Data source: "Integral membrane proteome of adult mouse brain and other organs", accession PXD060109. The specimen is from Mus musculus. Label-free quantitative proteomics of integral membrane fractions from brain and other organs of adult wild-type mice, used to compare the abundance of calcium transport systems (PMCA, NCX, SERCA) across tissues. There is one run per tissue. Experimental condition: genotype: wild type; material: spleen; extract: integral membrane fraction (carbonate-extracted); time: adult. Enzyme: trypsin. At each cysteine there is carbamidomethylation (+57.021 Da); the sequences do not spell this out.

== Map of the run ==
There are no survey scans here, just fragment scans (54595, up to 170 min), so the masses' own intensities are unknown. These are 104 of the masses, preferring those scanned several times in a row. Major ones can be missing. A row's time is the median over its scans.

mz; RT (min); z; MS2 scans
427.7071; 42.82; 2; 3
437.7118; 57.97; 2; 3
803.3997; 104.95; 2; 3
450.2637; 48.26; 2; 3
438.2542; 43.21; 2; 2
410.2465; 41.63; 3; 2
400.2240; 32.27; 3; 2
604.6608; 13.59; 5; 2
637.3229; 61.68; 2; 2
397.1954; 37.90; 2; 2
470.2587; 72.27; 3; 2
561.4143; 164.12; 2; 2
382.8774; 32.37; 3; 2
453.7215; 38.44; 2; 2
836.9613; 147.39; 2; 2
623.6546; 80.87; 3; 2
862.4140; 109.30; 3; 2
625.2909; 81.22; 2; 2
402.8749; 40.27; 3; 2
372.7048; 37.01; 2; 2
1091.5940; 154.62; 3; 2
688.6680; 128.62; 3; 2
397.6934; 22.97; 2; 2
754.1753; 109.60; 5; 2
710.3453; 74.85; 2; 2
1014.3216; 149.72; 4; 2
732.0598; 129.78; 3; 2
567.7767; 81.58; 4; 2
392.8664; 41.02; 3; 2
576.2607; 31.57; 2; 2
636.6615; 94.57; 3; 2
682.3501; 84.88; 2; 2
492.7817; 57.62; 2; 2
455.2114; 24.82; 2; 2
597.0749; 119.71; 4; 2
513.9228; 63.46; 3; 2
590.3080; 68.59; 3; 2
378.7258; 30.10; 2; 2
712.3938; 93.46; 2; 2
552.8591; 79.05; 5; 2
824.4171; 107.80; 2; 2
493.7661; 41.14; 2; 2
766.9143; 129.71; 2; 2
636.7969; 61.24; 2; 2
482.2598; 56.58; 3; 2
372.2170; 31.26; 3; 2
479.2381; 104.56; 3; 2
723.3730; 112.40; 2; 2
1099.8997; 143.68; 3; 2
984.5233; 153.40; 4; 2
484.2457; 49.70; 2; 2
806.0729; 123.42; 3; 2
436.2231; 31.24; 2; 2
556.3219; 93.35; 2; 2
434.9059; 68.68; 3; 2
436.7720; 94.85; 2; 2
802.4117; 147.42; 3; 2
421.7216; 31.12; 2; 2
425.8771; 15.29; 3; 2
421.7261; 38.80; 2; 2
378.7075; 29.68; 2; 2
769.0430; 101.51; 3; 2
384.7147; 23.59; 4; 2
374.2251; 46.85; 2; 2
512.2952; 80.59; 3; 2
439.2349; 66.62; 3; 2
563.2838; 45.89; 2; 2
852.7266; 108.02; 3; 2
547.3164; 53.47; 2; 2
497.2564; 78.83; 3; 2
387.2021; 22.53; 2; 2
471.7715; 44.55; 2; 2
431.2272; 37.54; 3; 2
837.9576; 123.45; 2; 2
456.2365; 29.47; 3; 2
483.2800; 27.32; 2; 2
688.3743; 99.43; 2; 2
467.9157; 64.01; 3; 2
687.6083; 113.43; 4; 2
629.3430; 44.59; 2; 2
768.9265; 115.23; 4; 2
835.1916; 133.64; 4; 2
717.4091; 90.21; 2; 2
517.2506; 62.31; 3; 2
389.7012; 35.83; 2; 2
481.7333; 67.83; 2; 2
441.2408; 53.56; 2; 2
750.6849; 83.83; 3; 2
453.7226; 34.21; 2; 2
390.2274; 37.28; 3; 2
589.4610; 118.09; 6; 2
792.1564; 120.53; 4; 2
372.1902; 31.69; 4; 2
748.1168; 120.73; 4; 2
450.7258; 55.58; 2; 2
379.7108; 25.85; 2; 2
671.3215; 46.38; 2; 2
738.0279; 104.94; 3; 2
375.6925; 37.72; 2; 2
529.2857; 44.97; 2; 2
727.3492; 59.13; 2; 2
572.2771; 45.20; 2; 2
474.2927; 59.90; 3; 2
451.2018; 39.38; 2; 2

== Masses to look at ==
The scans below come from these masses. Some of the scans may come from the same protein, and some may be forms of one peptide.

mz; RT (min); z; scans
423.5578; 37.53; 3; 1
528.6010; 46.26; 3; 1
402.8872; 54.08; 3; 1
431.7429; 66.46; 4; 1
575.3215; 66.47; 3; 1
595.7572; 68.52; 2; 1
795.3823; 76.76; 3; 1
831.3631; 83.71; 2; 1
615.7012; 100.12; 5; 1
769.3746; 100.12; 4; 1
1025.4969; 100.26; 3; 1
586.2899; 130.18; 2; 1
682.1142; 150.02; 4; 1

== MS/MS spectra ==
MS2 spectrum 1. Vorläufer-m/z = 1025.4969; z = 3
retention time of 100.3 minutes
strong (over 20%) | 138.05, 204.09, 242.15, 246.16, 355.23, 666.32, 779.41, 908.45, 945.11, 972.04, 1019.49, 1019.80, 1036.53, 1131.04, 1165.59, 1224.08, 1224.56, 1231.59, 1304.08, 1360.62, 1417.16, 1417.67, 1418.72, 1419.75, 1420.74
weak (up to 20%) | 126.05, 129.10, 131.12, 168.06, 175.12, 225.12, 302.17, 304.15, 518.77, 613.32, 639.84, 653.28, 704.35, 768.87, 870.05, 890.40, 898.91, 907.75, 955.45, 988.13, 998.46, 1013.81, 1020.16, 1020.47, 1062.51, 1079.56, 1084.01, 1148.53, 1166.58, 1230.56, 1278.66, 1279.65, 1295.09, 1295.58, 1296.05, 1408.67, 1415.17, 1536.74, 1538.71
Ranking:
* LQLLCGEHKSENEEELEKELYQEAR (very strong)
Peak assignments: 242.15 (b(2)), 908.45 (y(7)), 355.23 (b(3)), 1036.53 (y(8)), 1417.67 (y(23)(2+)+i), 1304.08 (y(21)(2+)), 246.16 (y(2)), 779.41 (y(6)), 666.32 (y(5)), 945.11 (y(23)(3+)), 1224.08 (y(20)(2+)), 1131.04 (y(18)(2+)), 1165.59 (y(9)), 1360.62 (y(22)(2+)), 1019.49 (precursor-H2O(3+)), 1417.16 (y(23)(2+)), 175.12 (y(1)), 1295.58 (y(21)-NH3(2+)), 1062.51 (y(17)(2+)), 225.12 (b(2)-NH3), 890.40 (b(15)-NH3(2+)), 1278.66 (y(10)), 998.46 (y(16)(2+)), 1079.56 (b(9)), 1166.58 (b(10)), 898.91 (b(15)(2+)), 1538.71 (b(13)), 1084.01 (b(18)(2+)), 1536.74 (y(12)), 704.35 (y(11)(2+)), 955.45 (b(16)(2+)), 1148.53 (b(19)(2+)), 639.84 (y(10)(2+)), 518.77 (y(8)(2+)), 1408.67 (y(23)-NH3(2+)), 768.87 (y(12)(2+)), 1295.09 (y(21)-H2O(2+)), 1415.17 (b(23)(2+))

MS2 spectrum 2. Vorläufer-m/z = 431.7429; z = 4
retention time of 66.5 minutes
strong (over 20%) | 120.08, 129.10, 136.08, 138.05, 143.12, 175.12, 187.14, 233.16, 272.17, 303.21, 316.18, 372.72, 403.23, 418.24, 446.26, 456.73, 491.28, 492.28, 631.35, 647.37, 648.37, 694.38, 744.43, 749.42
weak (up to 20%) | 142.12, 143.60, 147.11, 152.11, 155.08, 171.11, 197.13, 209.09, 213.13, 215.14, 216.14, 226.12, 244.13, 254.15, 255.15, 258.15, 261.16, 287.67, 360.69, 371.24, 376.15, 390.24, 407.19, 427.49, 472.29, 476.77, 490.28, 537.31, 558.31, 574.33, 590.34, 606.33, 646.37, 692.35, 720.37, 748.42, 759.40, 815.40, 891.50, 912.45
Ranking:
* KDPKHGLGFQIIGGEK (strong)
Peak assignments: 120.08 (imm(F)), 129.10 (y(1)-H2O), 372.72 (y(7)(2+)), 744.43 (y(7)), 446.26 (y(8)(2+)), 226.12 (b(2)-H2O), 606.33 (b(5)), 891.50 (y(8)), 759.40 (b(7)-NH3), 244.13 (b(2)), 427.49 (precursor-NH3(4+)), 147.11 (y(1)), 258.15 (y(2)-H2O)

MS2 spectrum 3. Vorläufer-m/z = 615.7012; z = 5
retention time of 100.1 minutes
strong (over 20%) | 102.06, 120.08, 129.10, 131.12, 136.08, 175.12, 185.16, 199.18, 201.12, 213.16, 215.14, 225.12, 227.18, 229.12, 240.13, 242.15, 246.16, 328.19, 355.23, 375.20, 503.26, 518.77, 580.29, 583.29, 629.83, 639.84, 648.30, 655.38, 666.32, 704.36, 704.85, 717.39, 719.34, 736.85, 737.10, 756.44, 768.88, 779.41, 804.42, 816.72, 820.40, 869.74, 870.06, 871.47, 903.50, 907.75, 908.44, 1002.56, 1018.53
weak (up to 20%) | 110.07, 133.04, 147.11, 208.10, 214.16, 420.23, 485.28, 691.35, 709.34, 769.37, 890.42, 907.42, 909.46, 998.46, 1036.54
The same neutral mass as scan 1, in a different charge state and at about the same time. Shared peaks include that scan's y(6), y(7), y(8), y(8)(2+), y(10)(2+), y(11)(2+), y(12)(2+) and y(16)(2+).
Ranking:
* LQLLCGEHKSENEEELEKELYQEAR (very strong)
Peak assignments: 242.15 (b(2)), 1018.53 (y(8)-H2O), 908.44 (y(7)), 503.26 (y(4)), 666.32 (y(5)), 136.08 (imm(Y)), 246.16 (y(2)), 199.18 (internal LL-CO), 779.41 (y(6)), 869.74 (y(21)(3+)), 704.36 (y(11)(2+)), 375.20 (y(3)), 907.75 (y(22)(3+)+i), 225.12 (b(2)-NH3), 175.12 (y(1)), 518.77 (y(8)(2+)), 102.06 (imm(E)), 639.84 (y(10)(2+)), 355.23 (b(3)), 768.88 (y(12)(2+)), 583.29 (y(9)(2+)), 227.18 (internal LL), 1036.54 (y(8)), 769.37 (precursor(4+)), 214.16 (a(2)), 890.42 (y(14)(2+)), 907.42 (y(22)(3+)), 133.04 (imm(C(cam))), 110.07 (imm(H)), 998.46 (y(16)(2+))

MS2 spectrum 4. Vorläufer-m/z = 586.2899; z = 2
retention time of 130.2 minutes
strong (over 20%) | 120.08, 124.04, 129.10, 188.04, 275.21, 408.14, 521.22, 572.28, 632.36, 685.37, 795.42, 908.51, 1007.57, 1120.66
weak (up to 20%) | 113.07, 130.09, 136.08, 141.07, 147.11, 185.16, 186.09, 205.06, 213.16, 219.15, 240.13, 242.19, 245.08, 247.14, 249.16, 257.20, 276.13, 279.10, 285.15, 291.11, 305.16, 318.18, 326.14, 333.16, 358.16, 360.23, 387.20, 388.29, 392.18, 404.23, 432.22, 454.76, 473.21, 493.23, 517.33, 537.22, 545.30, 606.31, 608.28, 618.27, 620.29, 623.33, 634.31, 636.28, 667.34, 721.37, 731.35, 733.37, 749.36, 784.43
Ranking: unidentified
Part of the spectrum fits: GM[Oxidation]GGAFVLVLYDEIKK/3 at m/z 585.98, with 147.11 (y(1)), 205.06 (b(2)), 275.21 (y(2)), 388.29 (y(3)), 632.36 (y(5)), 636.28 (b(7)), 749.36 (b(8)), 795.42 (y(6)), 908.51 (y(7)), 1007.57 (y(8)), 1120.66 (y(9))

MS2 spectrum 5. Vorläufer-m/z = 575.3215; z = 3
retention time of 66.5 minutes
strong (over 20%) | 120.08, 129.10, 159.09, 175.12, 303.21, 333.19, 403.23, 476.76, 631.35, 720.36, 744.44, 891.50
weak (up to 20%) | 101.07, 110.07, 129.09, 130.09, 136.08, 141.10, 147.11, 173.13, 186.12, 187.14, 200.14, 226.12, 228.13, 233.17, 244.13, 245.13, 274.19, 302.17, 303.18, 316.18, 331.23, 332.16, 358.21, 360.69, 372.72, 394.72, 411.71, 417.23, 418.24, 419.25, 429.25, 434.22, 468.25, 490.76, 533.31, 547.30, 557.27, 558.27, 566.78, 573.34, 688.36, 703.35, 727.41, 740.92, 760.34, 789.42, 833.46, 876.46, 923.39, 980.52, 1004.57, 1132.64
The same neutral mass as scan 2, at another charge and at about the same time. Shared peaks include scan 2's b(2), y(1), y(7), y(7)(2+) and y(8).
Ranking:
* KDPKHGLGFQIIGGEK (strong)
Peak assignments: 120.08 (imm(F)), 744.44 (y(7)), 129.10 (y(1)-H2O), 891.50 (y(8)), 833.46 (b(8)), 147.11 (y(1)), 980.52 (b(9)), 417.23 (b(8)(2+)), 372.72 (y(7)(2+)), 110.07 (imm(H)), 101.07 (imm(Q)), 226.12 (b(2)-H2O), 130.09 (y(1)-NH3), 490.76 (b(9)(2+)), 244.13 (b(2)), 740.92 (y(14)(2+)), 727.41 (y(7)-NH3), 228.13 (internal GLG), 789.42 (b(15)(2+))

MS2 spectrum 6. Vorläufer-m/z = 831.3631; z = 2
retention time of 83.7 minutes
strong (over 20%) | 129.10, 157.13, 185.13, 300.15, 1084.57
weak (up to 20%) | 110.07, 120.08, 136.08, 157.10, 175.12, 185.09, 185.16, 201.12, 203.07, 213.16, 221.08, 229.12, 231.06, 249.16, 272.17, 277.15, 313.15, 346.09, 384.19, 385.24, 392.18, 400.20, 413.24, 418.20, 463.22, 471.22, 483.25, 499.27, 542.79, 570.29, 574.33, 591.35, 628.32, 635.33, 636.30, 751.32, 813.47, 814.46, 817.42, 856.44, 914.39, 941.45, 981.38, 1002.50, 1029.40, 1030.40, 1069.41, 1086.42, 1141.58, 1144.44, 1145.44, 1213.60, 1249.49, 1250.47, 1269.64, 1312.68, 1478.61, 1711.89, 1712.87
Ranking:
* LADLYGSKDTFDDDS (strong)
Peak assignments: 300.15 (b(3)), 157.13 (a(2)), 185.13 (b(2)), 385.24 (a(4)), 136.08 (imm(Y)), 1086.42 (y(10)), 203.07 (y(2)-H2O), 120.08 (imm(F)), 1249.49 (y(11)), 221.08 (y(2)), 413.24 (b(4)), 1030.40 (y(9)+i), 1029.40 (y(9)), 346.09 (internal DDD), 463.22 (internal ADLY), 392.18 (internal DLY)

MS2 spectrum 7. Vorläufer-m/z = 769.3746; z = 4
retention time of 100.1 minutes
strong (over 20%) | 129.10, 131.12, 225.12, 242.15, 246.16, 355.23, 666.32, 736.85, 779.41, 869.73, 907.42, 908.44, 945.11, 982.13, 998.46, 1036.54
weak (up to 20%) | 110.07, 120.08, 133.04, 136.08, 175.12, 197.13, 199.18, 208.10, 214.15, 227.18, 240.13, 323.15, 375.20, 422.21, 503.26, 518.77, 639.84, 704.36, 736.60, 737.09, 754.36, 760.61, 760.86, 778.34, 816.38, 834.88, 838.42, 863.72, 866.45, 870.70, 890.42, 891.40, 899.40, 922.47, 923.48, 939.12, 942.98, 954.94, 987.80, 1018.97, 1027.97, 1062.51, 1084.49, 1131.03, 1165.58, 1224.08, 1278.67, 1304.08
Same neutral mass as scan 3, at another charge and at about the same time. Recurring here: that scan's y(8), y(8)(2+), y(10)(2+), y(11)(2+), y(14)(2+), y(16)(2+), y(21)(3+) and y(22)(3+).
Ranking:
* LQLLCGEHKSENEEELEKELYQEAR (very strong)
Peak assignments: 242.15 (b(2)), 945.11 (y(23)(3+)), 908.44 (y(7)), 907.42 (y(22)(3+)), 869.73 (y(21)(3+)), 666.32 (y(5)), 779.41 (y(6)), 225.12 (b(2)-NH3), 246.16 (y(2)), 355.23 (b(3)), 1036.54 (y(8)), 998.46 (y(16)(2+)), 1165.58 (y(9)), 1062.51 (y(17)(2+)), 518.77 (y(8)(2+)), 199.18 (internal LL-CO), 503.26 (y(4)), 175.12 (y(1)), 760.86 (b(13)-H2O(2+)), 754.36 (y(18)(3+)), 1131.03 (y(18)(2+)), 214.15 (a(2)), 890.42 (y(14)(2+)), 987.80 (y(24)(3+)), 816.38 (y(20)(3+)), 704.36 (y(11)(2+)), 110.07 (imm(H)), 136.08 (imm(Y)), 1224.08 (y(20)(2+)), 1304.08 (y(21)(2+)), 1278.67 (y(10)), 133.04 (imm(C(cam))), 227.18 (internal LL), 954.94 (y(15)(2+)), 639.84 (y(10)(2+)), 375.20 (y(3))

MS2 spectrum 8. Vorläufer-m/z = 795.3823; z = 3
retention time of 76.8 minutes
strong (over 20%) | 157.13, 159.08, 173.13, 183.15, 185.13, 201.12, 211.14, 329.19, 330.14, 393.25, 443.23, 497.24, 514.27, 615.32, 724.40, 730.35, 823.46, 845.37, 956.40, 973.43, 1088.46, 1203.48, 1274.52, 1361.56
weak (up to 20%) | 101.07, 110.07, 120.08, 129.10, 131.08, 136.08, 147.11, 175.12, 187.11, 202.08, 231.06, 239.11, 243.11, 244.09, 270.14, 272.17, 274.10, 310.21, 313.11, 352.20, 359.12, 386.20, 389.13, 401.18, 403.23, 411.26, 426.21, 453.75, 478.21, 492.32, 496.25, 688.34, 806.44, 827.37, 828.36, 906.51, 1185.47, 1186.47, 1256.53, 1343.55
Ranking:
* ALSNQPIVTVSADDQDDTANGPR (very strong)
Peak assignments: 845.37 (y(8)), 514.27 (b(5)), 615.32 (y(6)), 730.35 (y(7)), 1361.56 (y(13)), 1203.48 (y(11)), 329.19 (y(3)), 973.43 (y(9)), 157.13 (a(2)), 1088.46 (y(10)), 443.23 (y(4)), 185.13 (b(2)), 956.40 (y(9)-NH3), 173.13 (internal LS-CO), 823.46 (b(8)), 201.12 (internal LS), 211.14 (internal PI), 1274.52 (y(12)), 330.14 (internal SNQ), 159.08 (internal SA), 497.24 (b(5)-NH3), 183.15 (internal PI-CO), 724.40 (b(7)), 274.10 (internal SAD), 906.51 (b(9)-H2O), 310.21 (internal PIV), 272.17 (y(2)), 175.12 (y(1)), 389.13 (internal SADD), 101.07 (imm(Q)), 244.09 (internal DQ), 1343.55 (y(13)-H2O), 806.44 (b(8)-NH3), 243.11 (internal NQ), 411.26 (internal PIVT), 426.21 (y(4)-NH3), 359.12 (internal DDQ), 386.20 (b(4)), 1186.47 (y(11)-H2O+i), 131.08 (internal SA-CO), 496.25 (b(5)-H2O), 231.06 (internal DD), 1185.47 (y(11)-H2O), 202.08 (internal SN), 478.21 (y(9)-H2O(2+)), 187.11 (internal VS)

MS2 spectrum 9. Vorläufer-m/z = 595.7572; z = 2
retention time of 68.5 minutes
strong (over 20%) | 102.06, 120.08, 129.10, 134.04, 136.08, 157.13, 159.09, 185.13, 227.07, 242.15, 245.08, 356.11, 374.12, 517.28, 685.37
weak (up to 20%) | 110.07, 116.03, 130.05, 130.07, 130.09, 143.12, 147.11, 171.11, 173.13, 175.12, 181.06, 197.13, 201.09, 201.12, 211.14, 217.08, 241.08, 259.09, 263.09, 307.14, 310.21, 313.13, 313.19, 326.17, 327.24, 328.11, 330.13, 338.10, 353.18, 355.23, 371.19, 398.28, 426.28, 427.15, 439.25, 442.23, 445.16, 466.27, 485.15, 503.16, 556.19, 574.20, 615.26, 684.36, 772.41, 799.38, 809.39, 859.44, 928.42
Ranking:
* ALGLAEEDEED (very strong)
Peak assignments: 134.04 (y(1)), 245.08 (y(2)-H2O), 102.06 (imm(E)), 242.15 (b(3)), 157.13 (a(2)), 185.13 (b(2)), 374.12 (y(3)-H2O), 327.24 (a(4)), 116.03 (y(1)-H2O), 355.23 (b(4)), 445.16 (internal AEED), 426.28 (b(5)), 263.09 (y(2)), 398.28 (a(5)), 330.13 (internal AEE), 799.38 (b(8)), 503.16 (internal EEDE), 928.42 (b(9)), 684.36 (b(7))

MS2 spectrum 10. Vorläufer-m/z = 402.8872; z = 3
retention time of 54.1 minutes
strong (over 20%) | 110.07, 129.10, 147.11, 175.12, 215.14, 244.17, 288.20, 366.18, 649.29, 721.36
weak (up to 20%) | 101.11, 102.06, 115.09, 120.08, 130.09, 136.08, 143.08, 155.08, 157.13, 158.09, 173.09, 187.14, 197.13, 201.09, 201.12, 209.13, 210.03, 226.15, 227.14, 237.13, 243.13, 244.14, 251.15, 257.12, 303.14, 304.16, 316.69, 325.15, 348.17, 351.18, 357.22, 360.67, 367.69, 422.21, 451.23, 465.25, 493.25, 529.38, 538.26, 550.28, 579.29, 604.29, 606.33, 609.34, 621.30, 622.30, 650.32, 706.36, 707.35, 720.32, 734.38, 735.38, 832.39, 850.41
Ranking:
* IEAANVHIDPK (very strong)
Peak assignments: 244.17 (y(2)), 129.10 (y(1)-H2O), 215.14 (a(2)), 147.11 (y(1)), 366.18 (internal HID), 110.07 (imm(H)), 226.15 (y(2)-H2O), 243.13 (b(2)), 130.09 (y(1)-NH3), 102.06 (imm(E)), 257.12 (internal AAN), 101.11 (imm(K)), 609.34 (y(5)), 422.21 (internal ANVH), 735.38 (b(7)), 227.14 (y(2)-NH3), 351.18 (internal NVH)

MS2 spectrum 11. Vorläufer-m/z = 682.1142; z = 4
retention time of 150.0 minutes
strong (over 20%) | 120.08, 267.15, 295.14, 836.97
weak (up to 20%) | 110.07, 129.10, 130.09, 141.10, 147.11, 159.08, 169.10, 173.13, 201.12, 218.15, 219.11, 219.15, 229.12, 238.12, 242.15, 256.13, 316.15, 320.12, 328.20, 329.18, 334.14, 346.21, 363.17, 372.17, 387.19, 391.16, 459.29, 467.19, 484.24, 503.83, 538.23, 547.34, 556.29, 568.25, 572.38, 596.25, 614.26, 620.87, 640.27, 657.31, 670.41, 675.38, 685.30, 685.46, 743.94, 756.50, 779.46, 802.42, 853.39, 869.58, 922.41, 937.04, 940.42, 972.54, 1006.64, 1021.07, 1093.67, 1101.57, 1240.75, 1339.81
Ranking:
* FFFGDAPASLDAFVFSHLALLLQAK (very strong)
Peak assignments: 120.08 (imm(F)), 267.15 (a(2)), 295.14 (b(2)), 836.97 (y(15)(2+)), 685.30 (b(6)), 756.50 (y(7)), 320.12 (internal FGD), 670.41 (y(12)(2+)), 459.29 (y(4)), 869.58 (y(8)), 743.94 (y(13)(2+)), 218.15 (y(2)), 1093.67 (y(10)), 1240.75 (y(11)), 334.14 (internal DAF), 779.46 (y(14)(2+)), 620.87 (y(11)(2+)), 346.21 (y(3)), 129.10 (y(1)-H2O), 484.24 (internal PASLD), 685.46 (y(6)), 572.38 (y(5)), 238.12 (internal PAS-H2O), 110.07 (imm(H)), 201.12 (y(2)-NH3), 1006.64 (y(9)), 503.83 (y(9)(2+)), 940.42 (b(9)), 147.11 (y(1)), 169.10 (internal AP), 329.18 (y(3)-NH3), 229.12 (internal LD), 316.15 (internal SLD), 547.34 (y(10)(2+)), 937.04 (y(17)(2+)), 141.10 (internal AP-CO), 922.41 (b(9)-H2O), 614.26 (b(5)), 391.16 (internal FGDA), 219.11 (internal AF), 853.39 (b(8)), 1021.07 (y(19)(2+)), 1339.81 (y(12)), 657.31 (a(6)), 130.09 (y(1)-NH3), 256.13 (internal PAS), 596.25 (b(5)-H2O), 328.20 (y(3)-H2O), 467.19 (internal FFGD), 159.08 (internal AS), 387.19 (internal ASLD), 372.17 (internal FSH), 242.15 (internal LQ)

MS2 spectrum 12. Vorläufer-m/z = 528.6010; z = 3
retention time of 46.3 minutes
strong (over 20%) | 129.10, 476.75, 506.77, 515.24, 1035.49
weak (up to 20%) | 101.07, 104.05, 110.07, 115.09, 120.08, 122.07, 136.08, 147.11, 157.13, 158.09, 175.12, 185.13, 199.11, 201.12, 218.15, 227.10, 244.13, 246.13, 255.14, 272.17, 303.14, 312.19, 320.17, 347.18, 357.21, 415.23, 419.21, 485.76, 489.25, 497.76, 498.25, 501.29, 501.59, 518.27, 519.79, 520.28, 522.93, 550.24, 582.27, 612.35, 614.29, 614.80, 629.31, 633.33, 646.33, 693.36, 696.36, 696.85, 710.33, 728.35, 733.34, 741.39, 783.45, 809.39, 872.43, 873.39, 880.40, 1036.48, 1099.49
Ranking:
* KDIKPEYQYM[Oxidation]PR (very strong)
Peak assignments: 1035.49 (y(8)-CH4SO), 136.08 (imm(Y)), 1099.49 (y(8)), 582.27 (y(4)), 518.27 (y(4)-CH4SO), 175.12 (y(1)), 227.10 (b(2)-NH3), 646.33 (y(5)-CH4SO), 710.33 (y(5)), 272.17 (y(2)), 809.39 (y(6)-CH4SO), 873.39 (y(6)), 419.21 (y(3)), 550.24 (y(8)(2+)), 255.14 (y(2)-NH3), 357.21 (b(3)), 104.05 (imm(M)), 522.93 (precursor-NH3(3+)), 158.09 (y(1)-NH3), 614.29 (y(9)(2+)), 728.35 (y(11)(2+)), 244.13 (b(2)), 101.07 (imm(Q))

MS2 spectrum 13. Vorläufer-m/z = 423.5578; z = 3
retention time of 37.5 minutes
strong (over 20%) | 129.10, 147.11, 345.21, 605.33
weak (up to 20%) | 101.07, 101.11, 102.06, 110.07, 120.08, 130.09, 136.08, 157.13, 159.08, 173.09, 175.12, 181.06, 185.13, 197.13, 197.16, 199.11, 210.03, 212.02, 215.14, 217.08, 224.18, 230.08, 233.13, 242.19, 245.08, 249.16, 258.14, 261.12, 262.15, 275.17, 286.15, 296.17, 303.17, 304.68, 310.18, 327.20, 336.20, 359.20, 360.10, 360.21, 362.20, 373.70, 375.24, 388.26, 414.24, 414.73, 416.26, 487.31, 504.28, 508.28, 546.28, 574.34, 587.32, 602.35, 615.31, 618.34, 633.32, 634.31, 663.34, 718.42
Ranking:
* HKQELEELSR (very strong)
Peak assignments: 504.28 (y(4)), 175.12 (y(1)), 110.07 (imm(H)), 633.32 (y(5)), 375.24 (y(3)), 102.06 (imm(E)), 262.15 (y(2)), 615.31 (y(5)-H2O), 373.70 (y(6)(2+)), 101.07 (imm(Q)), 618.34 (b(5)-H2O), 101.11 (imm(K))

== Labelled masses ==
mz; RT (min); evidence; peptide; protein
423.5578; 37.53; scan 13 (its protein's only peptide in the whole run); HKQELEELSR; Orai3 (rests on one peptide)
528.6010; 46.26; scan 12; KDIKPEYQYM[Oxidation]PR; Cdh11
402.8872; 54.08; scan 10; IEAANVHIDPK; Cdh11
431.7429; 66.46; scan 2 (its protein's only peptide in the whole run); KDPKHGLGFQIIGGEK; Ptpn13 (rests on one peptide)
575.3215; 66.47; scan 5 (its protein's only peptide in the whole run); KDPKHGLGFQIIGGEK; Ptpn13 (rests on one peptide)
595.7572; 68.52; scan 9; ALGLAEEDEED; Mtx1
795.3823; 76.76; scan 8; ALSNQPIVTVSADDQDDTANGPR; Cdh11
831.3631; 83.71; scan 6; LADLYGSKDTFDDDS; Cdh11
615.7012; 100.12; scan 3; LQLLCGEHKSENEEELEKELYQEAR; Mtx1
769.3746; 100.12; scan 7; LQLLCGEHKSENEEELEKELYQEAR; Mtx1
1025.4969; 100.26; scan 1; LQLLCGEHKSENEEELEKELYQEAR; Mtx1
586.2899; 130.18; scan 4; unknown; -
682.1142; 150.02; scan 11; FFFGDAPASLDAFVFSHLALLLQAK; Mtx1

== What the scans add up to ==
- Scans 1, 3, 7, 9 and 11: 3 peptides of Metaxin-1 (Mtx1, P47802). These scans cover residues 151-175, 190-214 and 307-317 of its 317 residues.
- Scans 6, 8, 10 and 12: 4 peptides of Cadherin-11 (Cdh11, P55288). These scans cover residues 347-357, 504-526, 694-705 and 782-796 of its 796 residues.